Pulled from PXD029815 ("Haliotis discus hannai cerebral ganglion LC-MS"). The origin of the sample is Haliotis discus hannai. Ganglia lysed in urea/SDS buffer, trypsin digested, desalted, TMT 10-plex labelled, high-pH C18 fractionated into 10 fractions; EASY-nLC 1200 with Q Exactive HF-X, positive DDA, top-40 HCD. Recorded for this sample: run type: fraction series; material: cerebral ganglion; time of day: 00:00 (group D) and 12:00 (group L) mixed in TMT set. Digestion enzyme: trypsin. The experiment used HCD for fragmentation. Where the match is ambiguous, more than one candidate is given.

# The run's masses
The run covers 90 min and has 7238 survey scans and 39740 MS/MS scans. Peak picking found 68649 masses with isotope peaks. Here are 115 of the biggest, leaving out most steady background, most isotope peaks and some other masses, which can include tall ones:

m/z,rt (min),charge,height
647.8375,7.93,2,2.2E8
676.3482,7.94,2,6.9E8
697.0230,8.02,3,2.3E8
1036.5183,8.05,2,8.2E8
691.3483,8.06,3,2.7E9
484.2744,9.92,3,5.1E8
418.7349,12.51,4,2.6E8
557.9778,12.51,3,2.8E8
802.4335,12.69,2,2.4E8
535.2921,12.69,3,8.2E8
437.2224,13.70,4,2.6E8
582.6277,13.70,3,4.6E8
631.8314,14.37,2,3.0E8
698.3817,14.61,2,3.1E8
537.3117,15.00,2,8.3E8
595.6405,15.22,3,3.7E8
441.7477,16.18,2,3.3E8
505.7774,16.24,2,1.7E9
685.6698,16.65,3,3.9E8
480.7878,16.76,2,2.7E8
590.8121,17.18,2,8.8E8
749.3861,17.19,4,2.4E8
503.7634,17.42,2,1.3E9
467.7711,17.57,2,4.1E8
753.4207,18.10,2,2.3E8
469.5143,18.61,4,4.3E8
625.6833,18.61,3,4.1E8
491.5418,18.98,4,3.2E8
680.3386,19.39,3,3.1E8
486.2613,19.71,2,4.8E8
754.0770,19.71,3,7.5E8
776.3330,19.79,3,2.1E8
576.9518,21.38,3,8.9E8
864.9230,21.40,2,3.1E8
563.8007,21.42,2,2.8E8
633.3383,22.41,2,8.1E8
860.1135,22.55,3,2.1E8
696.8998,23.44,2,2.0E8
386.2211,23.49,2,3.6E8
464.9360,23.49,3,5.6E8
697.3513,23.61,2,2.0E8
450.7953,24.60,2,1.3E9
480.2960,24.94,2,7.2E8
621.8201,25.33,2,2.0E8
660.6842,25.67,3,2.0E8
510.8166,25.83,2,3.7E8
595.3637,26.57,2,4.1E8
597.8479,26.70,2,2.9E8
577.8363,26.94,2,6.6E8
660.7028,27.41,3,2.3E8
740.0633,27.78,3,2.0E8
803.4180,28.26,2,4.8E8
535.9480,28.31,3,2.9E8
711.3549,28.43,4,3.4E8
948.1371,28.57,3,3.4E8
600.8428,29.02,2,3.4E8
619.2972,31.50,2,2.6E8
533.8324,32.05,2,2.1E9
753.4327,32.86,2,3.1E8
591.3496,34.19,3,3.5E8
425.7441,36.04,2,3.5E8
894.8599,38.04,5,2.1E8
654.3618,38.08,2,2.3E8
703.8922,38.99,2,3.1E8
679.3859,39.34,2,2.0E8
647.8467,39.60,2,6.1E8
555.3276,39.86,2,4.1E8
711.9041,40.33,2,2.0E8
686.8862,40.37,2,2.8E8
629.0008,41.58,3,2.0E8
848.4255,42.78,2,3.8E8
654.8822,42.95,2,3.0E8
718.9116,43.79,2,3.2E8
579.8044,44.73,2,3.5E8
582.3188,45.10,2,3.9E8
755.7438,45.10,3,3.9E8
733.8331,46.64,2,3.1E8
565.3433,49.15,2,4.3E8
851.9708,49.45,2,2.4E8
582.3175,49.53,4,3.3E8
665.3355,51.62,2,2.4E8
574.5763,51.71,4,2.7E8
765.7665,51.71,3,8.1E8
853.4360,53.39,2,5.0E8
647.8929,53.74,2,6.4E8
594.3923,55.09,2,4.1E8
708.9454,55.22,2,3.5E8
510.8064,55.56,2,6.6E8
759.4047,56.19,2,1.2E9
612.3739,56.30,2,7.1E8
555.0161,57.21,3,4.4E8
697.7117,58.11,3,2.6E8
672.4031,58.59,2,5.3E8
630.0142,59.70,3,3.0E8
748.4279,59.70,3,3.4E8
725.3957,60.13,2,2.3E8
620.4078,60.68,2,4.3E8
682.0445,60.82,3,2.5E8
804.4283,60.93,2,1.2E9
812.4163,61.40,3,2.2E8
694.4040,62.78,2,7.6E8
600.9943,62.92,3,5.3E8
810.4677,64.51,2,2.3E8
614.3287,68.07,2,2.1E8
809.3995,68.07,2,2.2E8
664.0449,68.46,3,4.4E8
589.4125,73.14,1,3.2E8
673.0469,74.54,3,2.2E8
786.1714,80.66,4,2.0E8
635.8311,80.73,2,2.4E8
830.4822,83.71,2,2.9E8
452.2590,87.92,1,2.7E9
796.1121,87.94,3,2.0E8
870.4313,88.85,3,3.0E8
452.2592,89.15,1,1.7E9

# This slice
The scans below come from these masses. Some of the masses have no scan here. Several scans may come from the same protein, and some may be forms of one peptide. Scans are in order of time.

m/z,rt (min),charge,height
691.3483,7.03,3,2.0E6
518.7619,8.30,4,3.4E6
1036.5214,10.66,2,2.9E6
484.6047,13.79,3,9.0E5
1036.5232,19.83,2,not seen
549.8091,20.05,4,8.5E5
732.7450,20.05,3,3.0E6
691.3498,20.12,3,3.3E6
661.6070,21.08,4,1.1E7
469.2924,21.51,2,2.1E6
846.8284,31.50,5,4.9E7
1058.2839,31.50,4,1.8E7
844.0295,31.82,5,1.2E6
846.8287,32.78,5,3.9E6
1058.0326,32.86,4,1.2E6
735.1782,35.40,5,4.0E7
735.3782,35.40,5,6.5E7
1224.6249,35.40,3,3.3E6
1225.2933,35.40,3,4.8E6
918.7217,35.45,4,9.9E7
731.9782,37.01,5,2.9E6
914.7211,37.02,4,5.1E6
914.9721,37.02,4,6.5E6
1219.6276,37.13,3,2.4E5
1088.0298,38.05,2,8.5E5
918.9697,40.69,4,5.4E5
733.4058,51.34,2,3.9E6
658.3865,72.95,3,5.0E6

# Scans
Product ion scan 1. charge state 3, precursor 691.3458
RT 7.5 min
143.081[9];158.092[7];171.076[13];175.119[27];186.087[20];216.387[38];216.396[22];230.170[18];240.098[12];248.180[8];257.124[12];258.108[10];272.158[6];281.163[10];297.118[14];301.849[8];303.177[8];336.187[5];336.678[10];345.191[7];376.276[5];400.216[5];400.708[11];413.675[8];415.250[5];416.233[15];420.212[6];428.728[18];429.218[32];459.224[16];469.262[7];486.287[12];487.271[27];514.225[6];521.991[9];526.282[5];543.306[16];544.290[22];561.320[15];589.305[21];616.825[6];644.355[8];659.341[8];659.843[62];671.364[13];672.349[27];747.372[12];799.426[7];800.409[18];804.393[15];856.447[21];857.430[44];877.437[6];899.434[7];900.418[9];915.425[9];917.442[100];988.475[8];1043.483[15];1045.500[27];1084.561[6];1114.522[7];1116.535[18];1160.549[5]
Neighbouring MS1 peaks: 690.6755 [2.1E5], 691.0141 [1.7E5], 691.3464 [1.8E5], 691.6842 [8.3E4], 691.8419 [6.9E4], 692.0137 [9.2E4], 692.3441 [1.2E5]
Match: [TMT6plex]-GEAGQQGVAGAP[Oxidation]GSAGQTGAR
Confidence: highly likely, 90%
Protein: Type I collagen (A0A3G1ZIU1, Haliotis discus)
Peak annotations: 917.442 = y10+, 857.430 = b7+, 487.271 = b3+, 672.349 = b5+, 1045.500 = y12+, 175.119 = y1+, 544.290 = b4+, 589.305 = y6+, 186.087 = GQ internal, 800.409 = b6+, 1116.535 = y13+, 230.170 = intact tag, 459.224 = y10++, 416.233 = b2+, 804.393 = y9+, 171.076 = P[Oxidation]G internal, 257.124 = QQ internal, 747.372 = y8+, 240.098 = EAG-H2O internal, 258.108 = EAG internal, 143.081 = P[Oxidation]G-CO internal, 900.418 = y10-NH3+, 644.355 = a5+, 988.475 = y11+, 303.177 = y3+, 469.262 = b3-H2O+, 899.434 = y10-H2O+, 158.092 = y1-NH3+, 1084.561 = b10+, 514.225 = P[Oxidation]GSAGQ internal, 526.282 = b4-H2O+

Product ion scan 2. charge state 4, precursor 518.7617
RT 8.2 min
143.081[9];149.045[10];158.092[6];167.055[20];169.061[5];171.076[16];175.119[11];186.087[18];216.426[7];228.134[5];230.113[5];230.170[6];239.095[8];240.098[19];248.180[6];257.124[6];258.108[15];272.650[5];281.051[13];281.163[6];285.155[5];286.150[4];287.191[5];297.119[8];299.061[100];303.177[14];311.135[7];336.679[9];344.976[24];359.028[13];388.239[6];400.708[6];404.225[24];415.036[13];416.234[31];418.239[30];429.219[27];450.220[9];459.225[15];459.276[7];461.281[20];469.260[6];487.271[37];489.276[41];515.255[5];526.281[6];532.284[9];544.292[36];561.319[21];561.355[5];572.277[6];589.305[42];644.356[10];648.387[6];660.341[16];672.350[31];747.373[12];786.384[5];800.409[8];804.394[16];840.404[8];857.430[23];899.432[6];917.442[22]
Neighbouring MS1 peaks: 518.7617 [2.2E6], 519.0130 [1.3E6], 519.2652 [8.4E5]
The same neutral mass as scan 1, in a different charge state. Shared peaks include scan 1's b7+, y1+, y3+, y6+, y8+, y9+, y10+ and y10++.
Match: [TMT6plex]-GEAGQQGVAGAP[Oxidation]GSAGQTGAR
Confidence: highly likely, 90%
Protein: Type I collagen (A0A3G1ZIU1, Haliotis discus)
Peak annotations: 589.305 = y6+, 487.271 = b3+, 544.292 = b4+, 672.350 = b5+, 416.234 = b2+, 404.225 = y4+, 857.430 = b7+, 917.442 = y10+, 240.098 = EAG-H2O internal, 186.087 = GQ internal, 660.341 = y7+, 171.076 = P[Oxidation]G internal, 804.394 = y9+, 459.225 = y10++, 258.108 = EAG internal, 303.177 = y3+, 747.373 = y8+, 175.119 = y1+, 644.356 = a5+, 532.284 = y5+, 143.081 = P[Oxidation]G-CO internal, 450.220 = y10-H2O++, 800.409 = b6+, 840.404 = b7-NH3+, 459.276 = a3+, 469.260 = b3-H2O+, 230.170 = intact tag, 257.124 = QQ internal, 388.239 = a2+, 158.092 = y1-NH3+, 526.281 = b4-H2O+, 572.277 = y6-NH3+, 899.432 = y10-H2O+, 515.255 = y5-NH3+, 285.155 = QGV internal, 230.113 = QT internal, 228.134 = GVA internal, 786.384 = y9-H2O+, 287.191 = b1+, 286.150 = y3-NH3+

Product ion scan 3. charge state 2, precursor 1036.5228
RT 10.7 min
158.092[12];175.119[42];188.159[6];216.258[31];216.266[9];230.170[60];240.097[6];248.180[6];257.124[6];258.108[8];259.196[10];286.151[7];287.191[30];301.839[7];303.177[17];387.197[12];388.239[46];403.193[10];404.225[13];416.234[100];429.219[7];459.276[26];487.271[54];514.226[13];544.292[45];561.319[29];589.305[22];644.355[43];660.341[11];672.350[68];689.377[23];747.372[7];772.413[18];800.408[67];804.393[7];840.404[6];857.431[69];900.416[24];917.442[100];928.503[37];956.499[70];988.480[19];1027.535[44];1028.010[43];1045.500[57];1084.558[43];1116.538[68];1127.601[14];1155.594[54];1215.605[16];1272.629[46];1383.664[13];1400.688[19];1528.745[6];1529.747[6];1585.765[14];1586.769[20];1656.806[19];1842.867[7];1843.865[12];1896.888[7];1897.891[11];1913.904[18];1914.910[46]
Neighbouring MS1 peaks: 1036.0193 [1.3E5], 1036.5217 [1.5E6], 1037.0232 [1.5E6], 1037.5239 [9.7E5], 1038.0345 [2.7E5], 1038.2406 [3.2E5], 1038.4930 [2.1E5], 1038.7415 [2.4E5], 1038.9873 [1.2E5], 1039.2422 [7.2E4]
The same neutral mass as scan 2, in a different charge state, but 2 min later. Recurring here: that scan's y1+, y3+, y4+, y6+, y7+, y8+, y9+ and y10+.
Match: [TMT6plex]-GEAGQQGVAGAP[Oxidation]GSAGQTGAR
Confidence: highly likely, 90%
Protein: Type I collagen (A0A3G1ZIU1, Haliotis discus)
Peak annotations: 917.442 = y10+, 416.234 = b2+, 956.499 = b8+, 857.431 = b7+, 1116.538 = y13+, 672.350 = b5+, 800.408 = b6+, 230.170 = intact tag, 1045.500 = y12+, 487.271 = b3+, 1155.594 = b11+, 388.239 = a2+, 1272.629 = y15+, 544.292 = b4+, 1027.535 = b9+, 1028.010 = parent-NH3++, 1084.558 = b10+, 644.355 = a5+, 175.119 = y1+, 928.503 = a8+, 287.191 = b1+, 459.276 = a3+, 900.416 = y10-NH3+, 589.305 = y6+, 1586.769 = y18+ M+1, 988.480 = y11+, 1656.806 = y19+, 1400.688 = y16+, 772.413 = a6+, 303.177 = y3+, 1215.605 = y14+, 1127.601 = a11+, 1585.765 = y18+, 514.226 = P[Oxidation]GSAGQ internal, 404.225 = y4+, 1383.664 = y16-NH3+, 158.092 = y1-NH3+, 387.197 = y4-NH3+, 660.341 = y7+, 259.196 = a1+, 258.108 = EAG internal, 747.372 = y8+, 804.393 = y9+, 286.151 = y3-NH3+, 840.404 = b7-NH3+, 1529.747 = y17+ M+1, 240.097 = EAG-H2O internal, 1528.745 = y17+, 257.124 = QQ internal

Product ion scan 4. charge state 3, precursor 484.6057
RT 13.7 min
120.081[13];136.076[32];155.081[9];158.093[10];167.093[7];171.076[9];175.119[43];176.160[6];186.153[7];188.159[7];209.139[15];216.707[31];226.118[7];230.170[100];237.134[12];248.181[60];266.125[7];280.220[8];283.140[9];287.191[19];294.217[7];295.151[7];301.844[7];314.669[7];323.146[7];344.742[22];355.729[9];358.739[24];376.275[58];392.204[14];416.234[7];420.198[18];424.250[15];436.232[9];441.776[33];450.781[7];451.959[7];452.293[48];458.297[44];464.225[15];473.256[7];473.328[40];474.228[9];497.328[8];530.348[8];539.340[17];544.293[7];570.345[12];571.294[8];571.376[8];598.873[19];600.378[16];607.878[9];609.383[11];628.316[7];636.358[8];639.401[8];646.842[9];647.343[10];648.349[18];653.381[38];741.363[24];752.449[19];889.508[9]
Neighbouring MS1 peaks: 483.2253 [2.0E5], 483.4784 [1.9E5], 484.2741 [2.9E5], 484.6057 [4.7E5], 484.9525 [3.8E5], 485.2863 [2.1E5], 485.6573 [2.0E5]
Match: [TMT6plex]-GPIGRNGPQGNR
Confidence: highly likely, 90%
Protein: Type I collagen (A0A3G1ZIU1, Haliotis discus)
Peak annotations: 230.170 = intact tag, 175.119 = y1+, 287.191 = b1+, 158.093 = y1-NH3+, 355.729 = b5++, 497.328 = b3+, 571.294 = y5+, 628.316 = y6+

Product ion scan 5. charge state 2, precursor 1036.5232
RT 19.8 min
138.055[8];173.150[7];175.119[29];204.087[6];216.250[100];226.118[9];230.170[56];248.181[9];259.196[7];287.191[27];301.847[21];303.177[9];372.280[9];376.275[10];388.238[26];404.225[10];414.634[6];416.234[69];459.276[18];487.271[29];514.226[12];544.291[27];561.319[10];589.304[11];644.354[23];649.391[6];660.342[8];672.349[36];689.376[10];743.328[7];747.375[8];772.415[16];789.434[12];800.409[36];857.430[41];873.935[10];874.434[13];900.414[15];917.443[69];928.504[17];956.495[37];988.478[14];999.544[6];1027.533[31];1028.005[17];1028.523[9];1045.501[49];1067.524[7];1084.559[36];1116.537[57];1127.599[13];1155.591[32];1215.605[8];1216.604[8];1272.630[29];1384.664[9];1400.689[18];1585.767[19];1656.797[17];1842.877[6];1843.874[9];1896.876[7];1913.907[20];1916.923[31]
The same precursor as scan 3, but 9 min later. The peaks in common include that scan's y11+, y12+, y13+, y14+, y15+, y16+, y18+ and y19+.
Match: [TMT6plex]-GEAGQQGVAGAP[Oxidation]GSAGQTGAR
Confidence: more likely than not, 75%
Protein: Type I collagen (A0A3G1ZIU1, Haliotis discus), if the peptide is right
Peak annotations: 917.443 = y10+, 416.234 = b2+, 1116.537 = y13+, 230.170 = intact tag, 1045.501 = y12+, 857.430 = b7+, 956.495 = b8+, 1084.559 = b10+, 672.349 = b5+, 800.409 = b6+, 1155.591 = b11+, 1027.533 = b9+, 487.271 = b3+, 175.119 = y1+, 1272.630 = y15+, 287.191 = b1+, 544.291 = b4+, 388.238 = a2+, 644.354 = a5+, 1585.767 = y18+, 1400.689 = y16+, 459.276 = a3+, 1656.797 = y19+, 1028.005 = parent-NH3++, 928.504 = a8+, 772.415 = a6+, 900.414 = y10-NH3+, 988.478 = y11+, 1127.599 = a11+, 514.226 = P[Oxidation]GSAGQ internal, 589.304 = y6+, 404.225 = y4+, 303.177 = y3+, 1216.604 = y14+ M+1, 660.342 = y7+, 1215.605 = y14+, 747.375 = y8+, 259.196 = a1+, 1067.524 = b10-NH3+, 999.544 = a9+

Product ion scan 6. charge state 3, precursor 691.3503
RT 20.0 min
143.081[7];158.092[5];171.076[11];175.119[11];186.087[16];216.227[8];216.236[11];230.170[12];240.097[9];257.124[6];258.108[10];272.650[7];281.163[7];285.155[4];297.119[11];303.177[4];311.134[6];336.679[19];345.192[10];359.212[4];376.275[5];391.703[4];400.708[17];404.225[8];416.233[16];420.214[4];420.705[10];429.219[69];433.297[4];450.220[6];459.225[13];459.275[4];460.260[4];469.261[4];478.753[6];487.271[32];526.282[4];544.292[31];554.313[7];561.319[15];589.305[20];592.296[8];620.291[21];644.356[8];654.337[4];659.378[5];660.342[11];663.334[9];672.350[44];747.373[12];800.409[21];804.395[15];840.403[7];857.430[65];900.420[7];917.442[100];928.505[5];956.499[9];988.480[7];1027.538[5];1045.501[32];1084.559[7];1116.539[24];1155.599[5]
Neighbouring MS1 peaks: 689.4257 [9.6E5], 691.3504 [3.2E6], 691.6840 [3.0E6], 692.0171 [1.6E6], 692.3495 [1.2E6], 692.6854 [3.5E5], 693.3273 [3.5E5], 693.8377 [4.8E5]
The same neutral mass as scan 3, in a different charge state, but 9 min later. The peaks in common include that scan's y6+, y7+, y8+, y9+, y10+, y11+, y12+ and y13+.
Match: [TMT6plex]-GEAGQQGVAGAP[Oxidation]GSAGQTGAR
Confidence: highly likely, 90%
Protein: Type I collagen (A0A3G1ZIU1, Haliotis discus)
Peak annotations: 917.442 = y10+, 857.430 = b7+, 672.350 = b5+, 487.271 = b3+, 1045.501 = y12+, 544.292 = b4+, 1116.539 = y13+, 800.409 = b6+, 589.305 = y6+, 186.087 = GQ internal, 416.233 = b2+, 804.395 = y9+, 459.225 = y10++, 230.170 = intact tag, 747.373 = y8+, 175.119 = y1+, 171.076 = P[Oxidation]G internal, 660.342 = y7+, 258.108 = EAG internal, 956.499 = b8+, 240.097 = EAG-H2O internal, 644.356 = a5+, 404.225 = y4+, 900.420 = y10-NH3+, 143.081 = P[Oxidation]G-CO internal, 1084.559 = b10+, 988.480 = y11+, 840.403 = b7-NH3+, 450.220 = y10-H2O++, 257.124 = QQ internal, 158.092 = y1-NH3+, 928.505 = a8+, 1027.538 = b9+, 1155.599 = b11+, 526.282 = b4-H2O+, 469.261 = b3-H2O+, 303.177 = y3+, 459.275 = a3+, 654.337 = b5-H2O+, 285.155 = QGV internal

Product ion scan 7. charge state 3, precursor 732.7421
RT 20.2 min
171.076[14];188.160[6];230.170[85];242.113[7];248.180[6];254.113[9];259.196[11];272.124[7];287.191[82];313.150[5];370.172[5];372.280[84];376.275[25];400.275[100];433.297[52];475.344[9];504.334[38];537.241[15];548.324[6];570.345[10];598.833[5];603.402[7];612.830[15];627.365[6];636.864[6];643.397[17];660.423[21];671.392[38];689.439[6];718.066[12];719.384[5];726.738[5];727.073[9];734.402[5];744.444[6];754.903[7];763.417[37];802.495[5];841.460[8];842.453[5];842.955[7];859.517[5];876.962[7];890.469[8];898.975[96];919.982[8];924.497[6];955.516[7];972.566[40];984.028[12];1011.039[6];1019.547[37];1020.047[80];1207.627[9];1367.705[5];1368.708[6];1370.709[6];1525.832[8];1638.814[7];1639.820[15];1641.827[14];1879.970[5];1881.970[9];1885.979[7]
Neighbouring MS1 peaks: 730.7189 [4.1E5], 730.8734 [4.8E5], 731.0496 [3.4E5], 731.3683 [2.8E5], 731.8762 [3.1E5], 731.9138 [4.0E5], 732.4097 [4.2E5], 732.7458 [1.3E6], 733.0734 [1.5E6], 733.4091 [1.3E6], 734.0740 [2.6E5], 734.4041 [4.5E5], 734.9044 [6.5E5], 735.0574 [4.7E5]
Match: [TMT6plex]-GLPGTPGMSGRPGAAGVAGK[TMT6plex]
Confidence: highly likely, 85%
Protein: Type I collagen (A0A3G1ZIU1, Haliotis discus)
Peak annotations: 400.275 = b2+, 230.170 = intact tag, 372.280 = a2+, 287.191 = b1+, 433.297 = y2+, 504.334 = y3+, 376.275 = y1+, 660.423 = y5+, 643.397 = y5-NH3+, 259.196 = a1+, 727.073 = parent-NH3+++, 841.460 = y17-H2O++, 890.469 = y18-NH3++, 603.402 = y4+, 548.324 = y10-NH3++, 726.738 = parent-H2O+++, 802.495 = y7+, 859.517 = y8+, 313.150 = GTPG internal

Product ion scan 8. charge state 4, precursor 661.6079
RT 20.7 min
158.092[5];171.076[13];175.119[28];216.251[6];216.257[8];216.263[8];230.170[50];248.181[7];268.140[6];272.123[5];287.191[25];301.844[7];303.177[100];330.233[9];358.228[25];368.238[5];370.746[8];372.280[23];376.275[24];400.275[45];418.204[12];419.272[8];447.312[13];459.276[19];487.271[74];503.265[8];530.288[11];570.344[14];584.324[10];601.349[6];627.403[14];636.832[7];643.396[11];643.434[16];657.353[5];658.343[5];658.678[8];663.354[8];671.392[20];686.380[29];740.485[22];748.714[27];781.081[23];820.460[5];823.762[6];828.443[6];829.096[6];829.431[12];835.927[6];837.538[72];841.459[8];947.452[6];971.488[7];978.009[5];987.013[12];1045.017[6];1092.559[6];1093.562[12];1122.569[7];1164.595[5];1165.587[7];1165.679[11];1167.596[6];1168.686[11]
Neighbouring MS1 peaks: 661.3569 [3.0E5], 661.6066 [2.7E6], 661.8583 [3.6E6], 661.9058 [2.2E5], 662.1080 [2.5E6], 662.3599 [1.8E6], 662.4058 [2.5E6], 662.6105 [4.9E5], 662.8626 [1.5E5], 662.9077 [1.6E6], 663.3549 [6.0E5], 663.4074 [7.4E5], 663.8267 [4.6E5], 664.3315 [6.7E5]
Match: [TMT6plex]-GLP[Oxidation]GTP[Oxidation]GMSGRP[Oxidation]GAAGVAGK[TMT6plex]DGAR
Confidence: about even, 40%
Protein: Type I collagen (A0A3G1ZIU1, Haliotis discus), if the peptide is right
Peak annotations: 303.177 = y3+, 230.170 = intact tag, 400.275 = b2+, 686.380 = y13++, 175.119 = y1+, 748.714 = y22+++, 287.191 = b1+, 372.280 = a2+, 781.081 = b21+++, 671.392 = b5+, 570.344 = b4+, 171.076 = P[Oxidation]G internal, 987.013 = y19++, 418.204 = y4+, 643.396 = a5+, 841.459 = b7+, 658.678 = y19+++ M+1, 301.844 = y7+++, 1122.569 = y22++, 636.832 = b11++, 823.762 = b23+++, 601.349 = y11++, 158.092 = y1-NH3+, 657.353 = parent-NH3++++, 272.123 = P[Oxidation]GT internal, 658.343 = y19+++, 978.009 = y19-H2O++

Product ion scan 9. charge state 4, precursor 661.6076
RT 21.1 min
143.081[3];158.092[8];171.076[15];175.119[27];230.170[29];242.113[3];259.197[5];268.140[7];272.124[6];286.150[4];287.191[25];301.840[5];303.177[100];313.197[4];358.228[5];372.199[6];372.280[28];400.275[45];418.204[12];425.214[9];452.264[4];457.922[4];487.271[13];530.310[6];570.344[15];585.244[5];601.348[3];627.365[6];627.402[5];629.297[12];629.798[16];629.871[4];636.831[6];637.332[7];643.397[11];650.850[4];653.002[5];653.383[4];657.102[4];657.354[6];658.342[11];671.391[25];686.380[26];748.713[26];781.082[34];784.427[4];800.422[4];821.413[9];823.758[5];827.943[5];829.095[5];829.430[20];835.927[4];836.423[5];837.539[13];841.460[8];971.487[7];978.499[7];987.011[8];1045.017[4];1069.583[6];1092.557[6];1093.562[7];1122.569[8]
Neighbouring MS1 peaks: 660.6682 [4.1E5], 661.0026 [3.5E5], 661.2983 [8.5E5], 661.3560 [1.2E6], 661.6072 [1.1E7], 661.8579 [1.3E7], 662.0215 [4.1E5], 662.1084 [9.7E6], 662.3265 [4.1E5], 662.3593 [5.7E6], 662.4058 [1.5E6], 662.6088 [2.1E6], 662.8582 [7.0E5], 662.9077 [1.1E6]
Match: [TMT6plex]-GLP[Oxidation]GTP[Oxidation]GMSGRP[Oxidation]GAAGVAGK[TMT6plex]DGAR
Confidence: more likely than not, 70%
Protein: Type I collagen (A0A3G1ZIU1, Haliotis discus), if the peptide is right
Peak annotations: 303.177 = y3+, 400.275 = b2+, 781.082 = b21+++, 230.170 = intact tag, 372.280 = a2+, 175.119 = y1+, 748.713 = y22+++, 686.380 = y13++, 671.391 = b5+, 287.191 = b1+, 570.344 = b4+, 171.076 = P[Oxidation]G internal, 418.204 = y4+, 658.342 = y19+++, 643.397 = a5+, 821.413 = b16++, 987.011 = y19++, 1122.569 = y22++, 158.092 = y1-NH3+, 841.460 = b7+, 637.332 = b11++ M+1, 978.499 = y19-NH3++, 636.831 = b11++, 530.310 = y9++, 272.124 = P[Oxidation]GT internal, 657.354 = parent-NH3++++, 827.943 = y16-NH3++, 259.197 = a1+, 653.383 = b5-H2O+, 657.102 = parent-H2O++++, 452.264 = y7++, 457.922 = y13+++, 286.150 = y3-NH3+, 242.113 = P[Oxidation]GA internal, 601.348 = y11++, 143.081 = AA internal

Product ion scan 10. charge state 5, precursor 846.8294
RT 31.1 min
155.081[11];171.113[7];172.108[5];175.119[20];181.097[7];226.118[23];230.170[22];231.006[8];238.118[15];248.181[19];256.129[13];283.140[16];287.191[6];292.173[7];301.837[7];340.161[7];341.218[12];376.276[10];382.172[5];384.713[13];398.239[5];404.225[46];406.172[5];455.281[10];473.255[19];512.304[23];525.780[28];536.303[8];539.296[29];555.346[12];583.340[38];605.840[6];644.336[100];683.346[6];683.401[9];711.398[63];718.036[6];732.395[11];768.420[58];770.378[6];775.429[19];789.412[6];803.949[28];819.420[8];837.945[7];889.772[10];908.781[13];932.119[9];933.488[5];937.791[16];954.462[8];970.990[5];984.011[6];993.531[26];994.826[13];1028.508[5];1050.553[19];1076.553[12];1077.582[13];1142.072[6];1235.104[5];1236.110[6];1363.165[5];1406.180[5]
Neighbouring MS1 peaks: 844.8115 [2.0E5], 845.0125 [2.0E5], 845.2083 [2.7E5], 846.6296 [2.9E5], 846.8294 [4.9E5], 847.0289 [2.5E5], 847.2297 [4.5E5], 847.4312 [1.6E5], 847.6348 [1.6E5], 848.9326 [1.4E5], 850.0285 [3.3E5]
Match: [TMT6plex]-GPAGAQGPQGPTGLSGPTGEM[Oxidation]GQTGSDGK[TMT6plex]DGAK[TMT6plex]GDTGAR picked at isotope +1
Confidence: highly likely, 85%
Protein: Type I collagen (A0A3G1ZIU1, Haliotis discus)
Peak annotations: 711.398 = b6+, 768.420 = b7+, 404.225 = y4+, 583.340 = b5+, 993.531 = b9+, 226.118 = PAG internal, 512.304 = b4+, 230.170 = intact tag, 175.119 = y1+, 1050.553 = b10+, 283.140 = QGP internal, 937.791 = y25+++, 238.118 = GPT-H2O internal, 908.781 = y24+++, 256.129 = GPT internal, 555.346 = a5+, 455.281 = b3+, 889.772 = y23+++, 683.401 = a6+, 340.161 = GPQG internal, 287.191 = b1+, 1142.072 = y19++, 1235.104 = y21++, 1406.180 = y25++

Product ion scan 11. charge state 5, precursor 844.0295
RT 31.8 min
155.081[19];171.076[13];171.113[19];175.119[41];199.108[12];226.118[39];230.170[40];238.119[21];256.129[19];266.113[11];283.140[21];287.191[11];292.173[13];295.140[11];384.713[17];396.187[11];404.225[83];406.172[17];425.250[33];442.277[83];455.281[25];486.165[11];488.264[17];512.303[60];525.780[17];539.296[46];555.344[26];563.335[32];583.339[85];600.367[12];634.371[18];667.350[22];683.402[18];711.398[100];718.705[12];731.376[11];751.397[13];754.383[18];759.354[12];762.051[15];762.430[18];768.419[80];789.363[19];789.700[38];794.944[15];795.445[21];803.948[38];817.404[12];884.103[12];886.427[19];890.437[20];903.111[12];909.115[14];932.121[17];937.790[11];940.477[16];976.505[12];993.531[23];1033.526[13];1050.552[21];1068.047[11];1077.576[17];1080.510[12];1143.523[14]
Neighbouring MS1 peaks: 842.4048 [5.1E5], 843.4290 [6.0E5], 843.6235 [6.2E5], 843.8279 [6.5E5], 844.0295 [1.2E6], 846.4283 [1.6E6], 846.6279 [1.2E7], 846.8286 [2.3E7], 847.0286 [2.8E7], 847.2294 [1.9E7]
Match: [TMT6plex]-GPAGAQGPQGPTGLSGPTGEMGQTGSDGK[TMT6plex]DGAK[TMT6plex]GDTGAR picked at isotope +3
Confidence: more likely than not, 80%
Next best: [TMT6plex]-GPAGAQGPQGPTGLSGPTGEMGQ[Deamidated]TGSDGK[TMT6plex]DGAK[TMT6plex]GDTGAR picked at isotope +2 (less likely, 10%)
A deamidated peptide is hard to tell from a heavier isotope of the unmodified one.
Protein: Type I collagen (A0A3G1ZIU1, Haliotis discus)
Peak annotations for the leading candidate: 711.398 = b6+, 583.339 = b5+, 404.225 = y4+, 768.419 = b7+, 512.303 = b4+, 175.119 = y1+, 230.170 = intact tag, 226.118 = PAG internal, 555.344 = a5+, 455.281 = b3+, 993.531 = b9+, 1050.552 = b10+, 238.119 = GPT-H2O internal, 283.140 = QGP internal, 256.129 = GPT internal, 683.402 = a6+, 1033.526 = b10-NH3+, 751.397 = b7-NH3+, 976.505 = b9-NH3+, 287.191 = b1+

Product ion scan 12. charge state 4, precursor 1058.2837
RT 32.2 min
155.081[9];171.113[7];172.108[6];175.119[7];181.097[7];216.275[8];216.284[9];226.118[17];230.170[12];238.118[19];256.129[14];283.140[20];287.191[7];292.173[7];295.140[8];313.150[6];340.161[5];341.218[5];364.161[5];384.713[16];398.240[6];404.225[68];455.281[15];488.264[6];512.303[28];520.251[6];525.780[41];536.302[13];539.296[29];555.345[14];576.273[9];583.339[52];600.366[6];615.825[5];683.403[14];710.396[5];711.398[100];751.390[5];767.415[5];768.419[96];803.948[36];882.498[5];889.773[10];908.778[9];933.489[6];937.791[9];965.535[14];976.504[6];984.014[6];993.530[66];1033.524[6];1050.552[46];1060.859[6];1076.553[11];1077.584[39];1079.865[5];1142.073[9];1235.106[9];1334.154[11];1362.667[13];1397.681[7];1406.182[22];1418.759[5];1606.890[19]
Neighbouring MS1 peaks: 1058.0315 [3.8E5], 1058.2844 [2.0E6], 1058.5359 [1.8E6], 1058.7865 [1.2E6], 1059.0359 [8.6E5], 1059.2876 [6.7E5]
Match: [TMT6plex]-GPAGAQGPQGPTGLSGPTGEM[Oxidation]GQTGSDGK[TMT6plex]DGAK[TMT6plex]GDTGAR picked at isotope +1
Confidence: highly likely, 85%
Protein: Type I collagen (A0A3G1ZIU1, Haliotis discus)
Peak annotations: 711.398 = b6+, 768.419 = b7+, 404.225 = y4+, 993.530 = b9+, 583.339 = b5+, 1050.552 = b10+, 512.303 = b4+, 1406.182 = y25++, 283.140 = QGP internal, 238.118 = GPT-H2O internal, 226.118 = PQ internal, 455.281 = b3+, 965.535 = a9+, 555.345 = a5+, 256.129 = GPT internal, 683.403 = a6+, 1362.667 = y24++, 230.170 = intact tag, 1334.154 = y23++, 889.773 = y23+++, 155.081 = GP internal, 1235.106 = y21++, 937.791 = y25+++, 908.778 = y24+++, 1142.073 = y19++, 576.273 = y6+, 171.113 = GL internal, 287.191 = b1+, 175.119 = y1+, 313.150 = GPTG internal, 1033.524 = b10-NH3+, 976.504 = b9-NH3+, 1418.759 = b14+, 751.390 = b7-NH3+, 340.161 = GPQG internal

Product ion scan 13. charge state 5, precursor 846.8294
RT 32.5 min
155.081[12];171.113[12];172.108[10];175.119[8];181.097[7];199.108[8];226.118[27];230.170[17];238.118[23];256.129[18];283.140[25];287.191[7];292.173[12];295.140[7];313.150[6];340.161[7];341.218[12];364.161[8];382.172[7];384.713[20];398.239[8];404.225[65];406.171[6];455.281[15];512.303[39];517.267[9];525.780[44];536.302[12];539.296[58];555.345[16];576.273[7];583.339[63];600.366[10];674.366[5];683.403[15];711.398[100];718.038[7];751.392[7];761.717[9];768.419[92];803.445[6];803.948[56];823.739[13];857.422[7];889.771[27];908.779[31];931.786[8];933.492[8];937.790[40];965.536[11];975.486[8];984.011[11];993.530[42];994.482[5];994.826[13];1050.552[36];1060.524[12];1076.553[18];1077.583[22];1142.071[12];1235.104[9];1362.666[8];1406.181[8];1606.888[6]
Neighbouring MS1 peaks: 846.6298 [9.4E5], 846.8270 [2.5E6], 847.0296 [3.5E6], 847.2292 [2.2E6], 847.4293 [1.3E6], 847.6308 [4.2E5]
Match: [TMT6plex]-GPAGAQGPQGPTGLSGPTGEM[Oxidation]GQTGSDGK[TMT6plex]DGAK[TMT6plex]GDTGAR picked at isotope +1
Confidence: highly likely, 95%
Protein: Type I collagen (A0A3G1ZIU1, Haliotis discus)
Peak annotations: 711.398 = b6+, 768.419 = b7+, 404.225 = y4+, 583.339 = b5+, 993.530 = b9+, 937.790 = y25+++, 512.303 = b4+, 1050.552 = b10+, 908.779 = y24+++, 226.118 = PQ internal, 889.771 = y23+++, 283.140 = QGP internal, 238.118 = GPT-H2O internal, 256.129 = GPT internal, 230.170 = intact tag, 555.345 = a5+, 455.281 = b3+, 683.403 = a6+, 823.739 = y21+++, 171.113 = GL internal, 1060.524 = y29+++, 1142.071 = y19++, 155.081 = GP internal, 965.536 = a9+, 761.717 = y19+++, 1235.104 = y21++, 1362.666 = y24++, 975.486 = y26+++, 1406.181 = y25++, 199.108 = PT internal, 175.119 = y1+, 181.097 = PT-H2O internal, 287.191 = b1+, 576.273 = y6+, 751.392 = b7-NH3+, 340.161 = GPQG internal, 857.422 = y22+++, 313.150 = GPTG internal

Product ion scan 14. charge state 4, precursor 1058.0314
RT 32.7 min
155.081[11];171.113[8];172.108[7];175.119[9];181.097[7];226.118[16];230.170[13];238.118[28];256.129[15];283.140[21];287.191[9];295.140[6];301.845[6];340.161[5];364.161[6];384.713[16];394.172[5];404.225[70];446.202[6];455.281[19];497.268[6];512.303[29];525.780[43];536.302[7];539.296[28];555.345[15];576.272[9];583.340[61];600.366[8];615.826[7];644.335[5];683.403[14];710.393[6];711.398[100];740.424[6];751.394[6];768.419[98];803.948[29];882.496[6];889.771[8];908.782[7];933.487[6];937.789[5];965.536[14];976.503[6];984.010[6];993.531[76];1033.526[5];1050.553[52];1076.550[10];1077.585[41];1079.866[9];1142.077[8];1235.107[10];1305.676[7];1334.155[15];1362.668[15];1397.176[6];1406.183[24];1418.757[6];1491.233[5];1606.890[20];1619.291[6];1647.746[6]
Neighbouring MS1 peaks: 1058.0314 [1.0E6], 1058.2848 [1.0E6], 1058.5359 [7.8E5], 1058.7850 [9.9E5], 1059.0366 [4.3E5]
Match: [TMT6plex]-GPAGAQGPQGPTGLSGPTGEM[Oxidation]GQTGSDGK[TMT6plex]DGAK[TMT6plex]GDTGAR
Confidence: highly likely, 90%
Protein: Type I collagen (A0A3G1ZIU1, Haliotis discus)
Peak annotations: 711.398 = b6+, 768.419 = b7+, 993.531 = b9+, 404.225 = y4+, 583.340 = b5+, 1050.553 = b10+, 512.303 = b4+, 238.118 = GPT-H2O internal, 1406.183 = y25++, 283.140 = QGP internal, 455.281 = b3+, 226.118 = PQ internal, 1362.668 = y24++, 1334.155 = y23++, 555.345 = a5+, 256.129 = GPT internal, 683.403 = a6+, 965.536 = a9+, 230.170 = intact tag, 155.081 = GP internal, 1235.107 = y21++, 576.272 = y6+, 287.191 = b1+, 175.119 = y1+, 1142.077 = y19++, 171.113 = GL internal, 889.771 = y23+++, 1305.676 = b13+, 908.782 = y24+++, 740.424 = a7+, 751.394 = b7-NH3+, 1418.757 = b14+, 976.503 = b9-NH3+, 1397.176 = y25-H2O++, 340.161 = GPQG internal, 1491.233 = y27++, 1033.526 = b10-NH3+, 937.789 = y25+++

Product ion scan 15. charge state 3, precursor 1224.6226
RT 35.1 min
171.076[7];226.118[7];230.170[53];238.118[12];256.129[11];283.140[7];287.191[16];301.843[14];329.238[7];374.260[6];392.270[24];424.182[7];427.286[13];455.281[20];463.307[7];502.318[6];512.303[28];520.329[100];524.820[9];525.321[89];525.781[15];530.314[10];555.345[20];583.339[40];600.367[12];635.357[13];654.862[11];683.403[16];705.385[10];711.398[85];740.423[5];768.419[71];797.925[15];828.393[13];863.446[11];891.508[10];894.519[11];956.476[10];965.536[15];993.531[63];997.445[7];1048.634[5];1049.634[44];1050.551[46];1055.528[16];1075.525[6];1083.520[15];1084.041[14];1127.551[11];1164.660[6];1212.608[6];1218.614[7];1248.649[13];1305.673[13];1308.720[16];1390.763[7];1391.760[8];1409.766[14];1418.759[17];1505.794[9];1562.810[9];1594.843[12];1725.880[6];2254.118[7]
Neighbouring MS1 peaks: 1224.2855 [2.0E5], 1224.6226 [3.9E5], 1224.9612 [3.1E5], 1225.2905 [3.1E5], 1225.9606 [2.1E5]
Relative to scan 14, the neutral mass is about 557.25 Da lighter. Shared peaks include scan 14's b4+, b5+, b6+, b7+, b9+, b10+, b13+ and b14+. Moved by the same mass, divided by the ion's charge: scan 14's y19++ to 863.446 (y13++ here), y21++ to 956.476 (y15++ here), y23++ to 1055.528 (y17++ here), y24++ to 1084.041 (y18++ here), y25++ to 1127.551 (y19++ here).
Match: [TMT6plex]-GPAGAQGPQGPTGLSGPTGEM[Oxidation]GQTGSDGK[TMT6plex]DGAK[TMT6plex]
Confidence: highly likely, 90%
Protein: Type I collagen (A0A3G1ZIU1, Haliotis discus)
Peak annotations: 711.398 = b6+, 768.419 = b7+, 993.531 = b9+, 230.170 = intact tag, 1050.551 = b10+, 583.339 = b5+, 512.303 = b4+, 555.345 = a5+, 455.281 = b3+, 1418.759 = b14+, 287.191 = b1+, 683.403 = a6+, 1055.528 = y17++, 965.536 = a9+, 1084.041 = y18++, 427.286 = a3+, 1248.649 = b12+, 1305.673 = b13+, 238.118 = GPT-H2O internal, 256.129 = GPT internal, 863.446 = y13++, 1127.551 = y19++, 530.314 = DGK[TMT6plex] internal, 956.476 = y15++, 1505.794 = b15+, 1562.810 = b16+, 1391.760 = a14+ M+1, 1218.614 = parent-H2O+++, 283.140 = QGP internal, 226.118 = PQ internal, 1390.763 = a14+, 2254.118 = y19+, 1725.880 = y13+, 1075.525 = y18-NH3++, 1212.608 = y21++, 740.423 = a7+

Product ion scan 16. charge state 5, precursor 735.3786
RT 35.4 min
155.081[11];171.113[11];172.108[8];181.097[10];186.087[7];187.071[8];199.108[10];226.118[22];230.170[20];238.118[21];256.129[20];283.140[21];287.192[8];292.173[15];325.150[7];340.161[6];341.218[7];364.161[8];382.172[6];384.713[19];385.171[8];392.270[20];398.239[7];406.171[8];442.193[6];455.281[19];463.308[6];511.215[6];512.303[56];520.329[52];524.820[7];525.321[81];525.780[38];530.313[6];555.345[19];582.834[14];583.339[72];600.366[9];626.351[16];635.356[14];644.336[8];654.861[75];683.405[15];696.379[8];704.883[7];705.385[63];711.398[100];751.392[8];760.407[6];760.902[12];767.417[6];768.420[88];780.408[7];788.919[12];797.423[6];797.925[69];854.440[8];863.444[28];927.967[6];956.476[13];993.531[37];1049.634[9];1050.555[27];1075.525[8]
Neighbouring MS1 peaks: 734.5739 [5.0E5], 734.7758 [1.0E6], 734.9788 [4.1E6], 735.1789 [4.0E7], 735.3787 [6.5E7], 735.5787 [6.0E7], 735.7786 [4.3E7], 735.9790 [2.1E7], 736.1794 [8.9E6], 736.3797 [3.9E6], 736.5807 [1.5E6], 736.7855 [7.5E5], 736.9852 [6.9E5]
Match: [TMT6plex]-GPAGAQGPQGPTGLSGPTGEM[Oxidation]GQTGSDGK[TMT6plex]DGAK[TMT6plex] picked at isotope +1
Confidence: highly likely, 90%
Protein: Type I collagen (A0A3G1ZIU1, Haliotis discus)
Peak annotations: 711.398 = b6+, 768.420 = b7+, 583.339 = b5+, 512.303 = b4+, 993.531 = b9+, 863.444 = y13++, 1050.555 = b10+, 226.118 = PAG internal, 238.118 = GPT-H2O internal, 283.140 = QGP internal, 230.170 = intact tag, 256.129 = GPT internal, 555.345 = a5+, 455.281 = b3+, 683.405 = a6+, 956.476 = y15++, 751.392 = b7-NH3+, 385.171 = PTGE internal, 854.440 = y13-H2O++, 1075.525 = y18-NH3++, 287.192 = b1+, 530.313 = DGK[TMT6plex] internal, 927.967 = y14++, 340.161 = GPQG internal

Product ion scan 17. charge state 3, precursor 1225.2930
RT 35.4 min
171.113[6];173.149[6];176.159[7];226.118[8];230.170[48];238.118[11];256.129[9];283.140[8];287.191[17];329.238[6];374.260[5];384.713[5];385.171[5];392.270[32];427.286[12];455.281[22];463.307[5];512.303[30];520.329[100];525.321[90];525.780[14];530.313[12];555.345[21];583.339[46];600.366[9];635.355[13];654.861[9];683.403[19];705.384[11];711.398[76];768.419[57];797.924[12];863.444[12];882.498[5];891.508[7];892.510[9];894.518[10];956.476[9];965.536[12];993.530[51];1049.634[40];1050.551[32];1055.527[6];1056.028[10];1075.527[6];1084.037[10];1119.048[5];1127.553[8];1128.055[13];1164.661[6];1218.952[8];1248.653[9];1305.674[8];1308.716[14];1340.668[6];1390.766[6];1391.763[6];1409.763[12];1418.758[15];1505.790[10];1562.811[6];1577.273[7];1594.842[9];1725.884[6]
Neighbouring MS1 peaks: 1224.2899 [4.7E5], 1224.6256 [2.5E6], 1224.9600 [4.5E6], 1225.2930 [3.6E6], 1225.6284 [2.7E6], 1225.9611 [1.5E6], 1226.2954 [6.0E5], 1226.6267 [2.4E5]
Match: [TMT6plex]-GPAGAQGPQGPTGLSGPTGEM[Oxidation]GQTGSDGK[TMT6plex]DGAK[TMT6plex] picked at isotope +2
Confidence: highly likely, 90%
Protein: Type I collagen (A0A3G1ZIU1, Haliotis discus)
Peak annotations: 711.398 = b6+, 768.419 = b7+, 993.530 = b9+, 230.170 = intact tag, 583.339 = b5+, 1050.551 = b10+, 512.303 = b4+, 455.281 = b3+, 555.345 = a5+, 683.403 = a6+, 287.191 = b1+, 1418.758 = b14+, 1128.055 = y19++ M+1, 965.536 = a9+, 427.286 = a3+, 530.313 = DGK[TMT6plex] internal, 863.444 = y13++, 238.118 = GPT-H2O internal, 1056.028 = y17++ M+1, 1084.037 = y18++, 1505.790 = b15+, 256.129 = GPT internal, 1248.653 = b12+, 956.476 = y15++, 1305.674 = b13+, 1127.553 = y19++, 1218.952 = parent-NH3+++, 226.118 = PQ internal, 283.140 = QGP internal, 1562.811 = b16+, 1391.763 = a14+ M+1, 171.113 = GL internal, 1390.766 = a14+, 1075.527 = y18-NH3++, 1055.527 = y17++, 1725.884 = y13+, 385.171 = PTGE internal, 1119.048 = y19-NH3++

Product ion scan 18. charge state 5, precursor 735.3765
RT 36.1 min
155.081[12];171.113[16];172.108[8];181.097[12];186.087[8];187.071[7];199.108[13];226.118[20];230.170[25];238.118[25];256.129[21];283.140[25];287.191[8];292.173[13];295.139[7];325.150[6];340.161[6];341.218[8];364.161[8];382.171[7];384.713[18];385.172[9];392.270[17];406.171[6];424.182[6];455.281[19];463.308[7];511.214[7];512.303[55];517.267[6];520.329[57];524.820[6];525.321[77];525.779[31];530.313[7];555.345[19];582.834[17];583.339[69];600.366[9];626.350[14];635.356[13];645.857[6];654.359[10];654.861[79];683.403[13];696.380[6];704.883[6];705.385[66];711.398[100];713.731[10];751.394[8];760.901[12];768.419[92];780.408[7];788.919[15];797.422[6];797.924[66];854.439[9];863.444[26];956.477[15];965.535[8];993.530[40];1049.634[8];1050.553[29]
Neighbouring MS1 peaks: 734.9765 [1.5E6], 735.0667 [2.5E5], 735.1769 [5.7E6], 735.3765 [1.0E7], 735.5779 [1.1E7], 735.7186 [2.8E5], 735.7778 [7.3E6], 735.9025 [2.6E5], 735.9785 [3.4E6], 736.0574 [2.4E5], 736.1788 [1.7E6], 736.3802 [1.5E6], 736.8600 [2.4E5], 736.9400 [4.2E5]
Match: [TMT6plex]-GPAGAQGPQGPTGLSGPTGEM[Oxidation]GQTGSDGK[TMT6plex]DGAK[TMT6plex] picked at isotope +1
Confidence: highly likely, 90%
Protein: Type I collagen (A0A3G1ZIU1, Haliotis discus)
Peak annotations: 711.398 = b6+, 768.419 = b7+, 583.339 = b5+, 512.303 = b4+, 993.530 = b9+, 1050.553 = b10+, 863.444 = y13++, 230.170 = intact tag, 283.140 = QGP internal, 238.118 = GPT-H2O internal, 256.129 = GPT internal, 226.118 = PAG internal, 555.345 = a5+, 455.281 = b3+, 956.477 = y15++, 683.403 = a6+, 385.172 = PTGE internal, 854.439 = y13-H2O++, 751.394 = b7-NH3+, 287.191 = b1+, 965.535 = a9+, 530.313 = DGK[TMT6plex] internal, 340.161 = GPQG internal

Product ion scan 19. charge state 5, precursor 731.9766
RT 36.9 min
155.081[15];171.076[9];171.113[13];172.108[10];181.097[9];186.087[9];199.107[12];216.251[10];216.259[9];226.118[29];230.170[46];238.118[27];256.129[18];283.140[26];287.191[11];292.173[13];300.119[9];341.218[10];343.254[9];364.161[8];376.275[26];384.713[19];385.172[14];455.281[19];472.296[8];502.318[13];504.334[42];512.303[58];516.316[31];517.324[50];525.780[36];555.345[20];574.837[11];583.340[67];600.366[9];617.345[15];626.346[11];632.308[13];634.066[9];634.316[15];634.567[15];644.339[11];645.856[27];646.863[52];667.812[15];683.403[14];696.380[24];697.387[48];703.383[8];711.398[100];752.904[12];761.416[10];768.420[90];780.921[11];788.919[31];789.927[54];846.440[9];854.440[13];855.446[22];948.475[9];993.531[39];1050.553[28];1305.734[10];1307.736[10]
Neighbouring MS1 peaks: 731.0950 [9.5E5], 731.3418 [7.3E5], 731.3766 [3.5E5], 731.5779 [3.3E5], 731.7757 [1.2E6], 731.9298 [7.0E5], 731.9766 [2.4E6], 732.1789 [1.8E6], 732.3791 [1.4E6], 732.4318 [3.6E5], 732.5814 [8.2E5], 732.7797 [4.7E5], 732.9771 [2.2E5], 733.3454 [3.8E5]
Against scan 15, the neutral mass is about 16.00 Da lighter. Recurring here: scan 15's b1+, b3+, b4+, b5+, b6+, b7+, b9+ and b10+. Moved by the same mass, divided by the ion's charge: that scan's y13++ to 855.446, y15++ to 948.475.
Match: [TMT6plex]-GPAGAQGPQGPTGLSGPTGEMGQTGSDGK[TMT6plex]DGAK[TMT6plex]
Confidence: almost certain, 99%
Protein: Type I collagen (A0A3G1ZIU1, Haliotis discus)
Peak annotations: 711.398 = b6+, 768.420 = b7+, 583.340 = b5+, 512.303 = b4+, 789.927 = y12++, 646.863 = y9++, 517.324 = y6++, 697.387 = y10++, 230.170 = intact tag, 504.334 = y3+, 993.531 = b9+, 226.118 = PQ internal, 1050.553 = b10+, 238.118 = GPT-H2O internal, 283.140 = QGP internal, 376.275 = y1+, 855.446 = y13++, 555.345 = a5+, 455.281 = b3+, 256.129 = GPT internal, 617.345 = SDGK[TMT6plex] internal, 155.081 = GP internal, 683.403 = a6+, 385.172 = PTGE internal, 171.113 = GL internal, 199.107 = PT internal, 752.904 = y11-NH3++, 780.921 = y12-H2O++, 574.837 = y7++, 287.191 = b1+, 761.416 = y11++, 948.475 = y15++, 846.440 = y13-H2O++, 181.097 = PT-H2O internal, 186.087 = QG internal

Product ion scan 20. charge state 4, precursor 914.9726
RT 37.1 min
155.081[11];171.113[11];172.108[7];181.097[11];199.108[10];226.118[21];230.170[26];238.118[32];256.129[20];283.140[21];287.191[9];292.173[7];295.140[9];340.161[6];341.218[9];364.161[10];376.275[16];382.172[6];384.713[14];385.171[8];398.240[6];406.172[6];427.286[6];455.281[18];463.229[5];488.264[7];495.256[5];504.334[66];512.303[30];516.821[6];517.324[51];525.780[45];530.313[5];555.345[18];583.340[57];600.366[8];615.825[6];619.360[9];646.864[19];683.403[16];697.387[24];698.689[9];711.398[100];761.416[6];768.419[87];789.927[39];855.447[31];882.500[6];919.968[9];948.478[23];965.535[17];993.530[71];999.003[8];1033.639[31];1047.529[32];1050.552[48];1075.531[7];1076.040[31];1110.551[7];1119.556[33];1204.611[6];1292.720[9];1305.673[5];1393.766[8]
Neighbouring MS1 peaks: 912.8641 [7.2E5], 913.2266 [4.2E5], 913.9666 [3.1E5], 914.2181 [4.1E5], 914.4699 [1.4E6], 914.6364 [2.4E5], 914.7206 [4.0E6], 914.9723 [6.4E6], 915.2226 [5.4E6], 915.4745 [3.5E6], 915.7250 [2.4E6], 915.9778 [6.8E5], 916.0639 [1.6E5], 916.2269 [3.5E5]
Match: [TMT6plex]-GPAGAQGPQGPTGLSGPTGEMGQTGSDGK[TMT6plex]DGAK[TMT6plex] picked at isotope +1
Confidence: almost certain, 99%
Protein: Type I collagen (A0A3G1ZIU1, Haliotis discus)
Peak annotations: 711.398 = b6+, 768.419 = b7+, 993.530 = b9+, 504.334 = y3+, 583.340 = b5+, 517.324 = y6++, 1050.552 = b10+, 789.927 = y12++, 1119.556 = y19++, 238.118 = GPT-H2O internal, 1047.529 = y17++, 1076.040 = y18++, 855.447 = y13++, 1033.639 = y6+, 512.303 = b4+, 230.170 = intact tag, 697.387 = y10++, 948.478 = y15++, 226.118 = PQ internal, 283.140 = QGP internal, 256.129 = GPT internal, 646.864 = y9++, 455.281 = b3+, 555.345 = a5+, 965.535 = a9+, 683.403 = a6+, 376.275 = y1+, 171.113 = GL internal, 155.081 = GP internal, 181.097 = PT-H2O internal, 199.108 = PT internal, 287.191 = b1+, 919.968 = y14++, 619.360 = y4+, 698.689 = y17+++, 1292.720 = y9+, 385.171 = PTGE internal, 1393.766 = y10+, 999.003 = y16++, 1110.551 = y19-H2O++, 340.161 = GPQG internal, 427.286 = a3+, 761.416 = y11++, 1204.611 = y21++, 530.313 = DGK[TMT6plex] internal, 1305.673 = b13+

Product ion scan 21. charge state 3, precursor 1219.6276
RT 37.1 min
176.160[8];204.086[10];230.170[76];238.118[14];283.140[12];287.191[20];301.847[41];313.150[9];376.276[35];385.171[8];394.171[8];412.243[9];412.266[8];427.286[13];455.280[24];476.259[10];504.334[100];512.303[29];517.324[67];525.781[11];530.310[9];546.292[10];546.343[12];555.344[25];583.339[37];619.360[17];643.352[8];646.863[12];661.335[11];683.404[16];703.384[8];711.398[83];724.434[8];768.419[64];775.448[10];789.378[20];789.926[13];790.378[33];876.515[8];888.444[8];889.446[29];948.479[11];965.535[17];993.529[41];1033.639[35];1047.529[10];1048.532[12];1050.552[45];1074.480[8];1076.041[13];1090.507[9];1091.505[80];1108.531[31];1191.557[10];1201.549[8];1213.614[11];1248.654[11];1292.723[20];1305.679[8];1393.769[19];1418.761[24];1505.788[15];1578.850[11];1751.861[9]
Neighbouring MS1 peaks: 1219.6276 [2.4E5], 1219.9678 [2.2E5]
Match: [TMT6plex]-GPAGAQGPQGPTGLSGPTGEMGQTGSDGK[TMT6plex]DGAK[TMT6plex] picked at isotope +1
Confidence: almost certain, 99%
Protein: Type I collagen (A0A3G1ZIU1, Haliotis discus)
Peak annotations: 504.334 = y3+, 711.398 = b6+, 230.170 = intact tag, 517.324 = y6++, 768.419 = b7+, 1050.552 = b10+, 993.529 = b9+, 583.339 = b5+, 1033.639 = y6+, 376.276 = y1+, 512.303 = b4+, 555.344 = a5+, 455.280 = b3+, 1418.761 = b14+, 1292.723 = y9+, 287.191 = b1+, 1393.769 = y10+, 619.360 = y4+, 965.535 = a9+, 683.404 = a6+, 1505.788 = b15+, 789.926 = y12++, 1076.041 = y18++, 427.286 = a3+, 283.140 = QGP internal, 646.863 = y9++, 1578.850 = y12+, 1213.614 = parent-NH3+++, 948.479 = y15++, 1248.654 = b12+, 1047.529 = y17++, 530.310 = DGK[TMT6plex] internal, 313.150 = GPTG internal, 385.171 = PTGE internal, 1305.679 = b13+

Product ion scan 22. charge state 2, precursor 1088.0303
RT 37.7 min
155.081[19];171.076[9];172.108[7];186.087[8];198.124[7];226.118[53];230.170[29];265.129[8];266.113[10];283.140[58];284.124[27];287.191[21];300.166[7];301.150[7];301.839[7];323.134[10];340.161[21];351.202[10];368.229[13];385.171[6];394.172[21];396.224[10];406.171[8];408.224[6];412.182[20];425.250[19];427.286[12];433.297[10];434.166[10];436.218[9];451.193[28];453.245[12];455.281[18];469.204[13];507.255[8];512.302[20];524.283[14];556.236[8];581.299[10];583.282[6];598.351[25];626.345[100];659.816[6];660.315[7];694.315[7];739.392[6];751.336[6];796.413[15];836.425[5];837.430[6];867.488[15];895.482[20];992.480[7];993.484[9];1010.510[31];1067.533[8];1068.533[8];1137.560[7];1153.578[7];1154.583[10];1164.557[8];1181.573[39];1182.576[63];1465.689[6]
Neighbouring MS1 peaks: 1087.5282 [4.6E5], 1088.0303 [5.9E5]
Match: [TMT6plex]-GPAGNPGVDGNPGEQGPQGIQ
Confidence: about even, 50%
Protein: Type I collagen (A0A3G1ZIU1, Haliotis discus), if the peptide is right
Peak annotations: 626.345 = b5+, 283.140 = QGP internal, 226.118 = PAG internal, 230.170 = intact tag, 284.124 = PGE internal, 598.351 = a5+, 340.161 = PAGN internal, 287.191 = b1+, 512.302 = b4+, 412.182 = PGEQ internal, 455.281 = b3+, 469.204 = PGEQG internal, 427.286 = a3+, 396.224 = PQGI internal, 266.113 = PGE-H2O internal, 993.484 = y10-H2O+ M+1, 992.480 = y10-H2O+

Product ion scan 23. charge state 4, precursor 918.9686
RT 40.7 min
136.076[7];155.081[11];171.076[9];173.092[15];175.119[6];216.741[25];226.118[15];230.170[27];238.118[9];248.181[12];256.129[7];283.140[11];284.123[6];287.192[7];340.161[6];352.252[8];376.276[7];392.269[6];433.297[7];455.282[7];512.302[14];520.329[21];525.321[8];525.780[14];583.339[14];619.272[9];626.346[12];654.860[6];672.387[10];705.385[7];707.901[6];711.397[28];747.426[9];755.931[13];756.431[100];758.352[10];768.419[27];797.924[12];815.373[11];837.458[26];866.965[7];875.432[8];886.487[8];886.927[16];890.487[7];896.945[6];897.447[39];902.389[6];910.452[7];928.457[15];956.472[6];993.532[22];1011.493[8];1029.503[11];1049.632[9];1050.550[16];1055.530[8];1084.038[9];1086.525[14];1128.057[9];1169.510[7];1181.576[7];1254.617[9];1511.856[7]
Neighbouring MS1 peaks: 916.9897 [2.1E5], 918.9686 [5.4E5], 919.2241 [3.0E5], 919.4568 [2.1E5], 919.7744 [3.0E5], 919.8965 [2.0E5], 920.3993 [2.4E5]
Match: [TMT6plex]-GPAGAQGPQGPTGLSGPTGEM[Oxidation]GQTGSDGK[TMT6plex]DGAK[TMT6plex] picked at isotope +1
Confidence: more likely than not, 80%
Next best: [TMT6plex]-GPAGAQGPQGPTGLSGP[Oxidation]TGEMGQTGSDGK[TMT6plex]DGAK[TMT6plex] picked at isotope +1 (less likely, 10%)
Too few site-determining ions to place the modification firmly.
Protein: Type I collagen (A0A3G1ZIU1, Haliotis discus)
Peak annotations for the leading candidate: 711.397 = b6+, 230.170 = intact tag, 768.419 = b7+, 993.532 = b9+, 1050.550 = b10+, 226.118 = PAG internal, 512.302 = b4+, 583.339 = b5+, 283.140 = QGP internal, 238.118 = GPT-H2O internal, 1254.617 = y22-NH3++, 1084.038 = y18++, 1055.530 = y17++, 376.276 = y1+, 256.129 = GPT internal, 287.192 = b1+, 455.282 = b3+, 340.161 = GPQG internal, 956.472 = y15++

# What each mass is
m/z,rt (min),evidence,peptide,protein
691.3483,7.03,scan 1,[TMT6plex]-GEAGQQGVAGAP[Oxidation]GSAGQTGAR,Type I collagen (A0A3G1ZIU1)
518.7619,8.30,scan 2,[TMT6plex]-GEAGQQGVAGAP[Oxidation]GSAGQTGAR,Type I collagen (A0A3G1ZIU1)
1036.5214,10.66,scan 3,[TMT6plex]-GEAGQQGVAGAP[Oxidation]GSAGQTGAR,Type I collagen (A0A3G1ZIU1)
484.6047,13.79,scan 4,[TMT6plex]-GPIGRNGPQGNR,Type I collagen (A0A3G1ZIU1)
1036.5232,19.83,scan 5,[TMT6plex]-GEAGQQGVAGAP[Oxidation]GSAGQTGAR (uncertain),"Type I collagen (A0A3G1ZIU1), if the peptide is right"
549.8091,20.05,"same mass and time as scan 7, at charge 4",[TMT6plex]-GLPGTPGMSGRPGAAGVAGK[TMT6plex],Type I collagen (A0A3G1ZIU1)
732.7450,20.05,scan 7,[TMT6plex]-GLPGTPGMSGRPGAAGVAGK[TMT6plex],Type I collagen (A0A3G1ZIU1)
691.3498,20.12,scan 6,[TMT6plex]-GEAGQQGVAGAP[Oxidation]GSAGQTGAR,Type I collagen (A0A3G1ZIU1)
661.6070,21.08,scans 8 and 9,[TMT6plex]-GLP[Oxidation]GTP[Oxidation]GMSGRP[Oxidation]GAAGVAGK[TMT6plex]DGAR (uncertain),"Type I collagen (A0A3G1ZIU1), if the peptide is right"
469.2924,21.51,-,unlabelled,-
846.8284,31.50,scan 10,[TMT6plex]-GPAGAQGPQGPTGLSGPTGEM[Oxidation]GQTGSDGK[TMT6plex]DGAK[TMT6plex]GDTGAR picked at isotope +1,Type I collagen (A0A3G1ZIU1)
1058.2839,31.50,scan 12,[TMT6plex]-GPAGAQGPQGPTGLSGPTGEM[Oxidation]GQTGSDGK[TMT6plex]DGAK[TMT6plex]GDTGAR picked at isotope +1,Type I collagen (A0A3G1ZIU1)
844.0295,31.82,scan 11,[TMT6plex]-GPAGAQGPQGPTGLSGPTGEMGQTGSDGK[TMT6plex]DGAK[TMT6plex]GDTGAR picked at isotope +3 (uncertain),Type I collagen (A0A3G1ZIU1)
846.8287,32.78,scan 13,[TMT6plex]-GPAGAQGPQGPTGLSGPTGEM[Oxidation]GQTGSDGK[TMT6plex]DGAK[TMT6plex]GDTGAR picked at isotope +1,Type I collagen (A0A3G1ZIU1)
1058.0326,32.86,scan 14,[TMT6plex]-GPAGAQGPQGPTGLSGPTGEM[Oxidation]GQTGSDGK[TMT6plex]DGAK[TMT6plex]GDTGAR,Type I collagen (A0A3G1ZIU1)
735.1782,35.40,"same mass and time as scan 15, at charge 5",[TMT6plex]-GPAGAQGPQGPTGLSGPTGEM[Oxidation]GQTGSDGK[TMT6plex]DGAK[TMT6plex],Type I collagen (A0A3G1ZIU1)
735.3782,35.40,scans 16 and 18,[TMT6plex]-GPAGAQGPQGPTGLSGPTGEM[Oxidation]GQTGSDGK[TMT6plex]DGAK[TMT6plex] picked at isotope +1,Type I collagen (A0A3G1ZIU1)
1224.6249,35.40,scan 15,[TMT6plex]-GPAGAQGPQGPTGLSGPTGEM[Oxidation]GQTGSDGK[TMT6plex]DGAK[TMT6plex],Type I collagen (A0A3G1ZIU1)
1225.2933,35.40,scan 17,[TMT6plex]-GPAGAQGPQGPTGLSGPTGEM[Oxidation]GQTGSDGK[TMT6plex]DGAK[TMT6plex] picked at isotope +2,Type I collagen (A0A3G1ZIU1)
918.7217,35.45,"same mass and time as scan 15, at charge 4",[TMT6plex]-GPAGAQGPQGPTGLSGPTGEM[Oxidation]GQTGSDGK[TMT6plex]DGAK[TMT6plex],Type I collagen (A0A3G1ZIU1)
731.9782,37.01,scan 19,[TMT6plex]-GPAGAQGPQGPTGLSGPTGEMGQTGSDGK[TMT6plex]DGAK[TMT6plex],Type I collagen (A0A3G1ZIU1)
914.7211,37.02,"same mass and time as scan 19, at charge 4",[TMT6plex]-GPAGAQGPQGPTGLSGPTGEMGQTGSDGK[TMT6plex]DGAK[TMT6plex],Type I collagen (A0A3G1ZIU1)
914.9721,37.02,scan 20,[TMT6plex]-GPAGAQGPQGPTGLSGPTGEMGQTGSDGK[TMT6plex]DGAK[TMT6plex] picked at isotope +1,Type I collagen (A0A3G1ZIU1)
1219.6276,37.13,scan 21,[TMT6plex]-GPAGAQGPQGPTGLSGPTGEMGQTGSDGK[TMT6plex]DGAK[TMT6plex] picked at isotope +1,Type I collagen (A0A3G1ZIU1)
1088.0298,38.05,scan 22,[TMT6plex]-GPAGNPGVDGNPGEQGPQGIQ (uncertain),"Type I collagen (A0A3G1ZIU1), if the peptide is right"
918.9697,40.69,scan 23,[TMT6plex]-GPAGAQGPQGPTGLSGPTGEM[Oxidation]GQTGSDGK[TMT6plex]DGAK[TMT6plex] picked at isotope +1 (site uncertain),Type I collagen (A0A3G1ZIU1)
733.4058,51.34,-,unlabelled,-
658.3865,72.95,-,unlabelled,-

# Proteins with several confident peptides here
- Scans 1, 2, 3, 4, 6, 7, 10, 11, 12, 13, 14, 15, 16, 17, 18, 19, 20, 21 and 23: 5 peptides of Type I collagen (A0A3G1ZIU1, Haliotis discus). These scans cover residues 424-443, 454-474, 670-681 and 739-777 of its 1378 residues. Scans 5, 8, 9 and 22 may belong here too.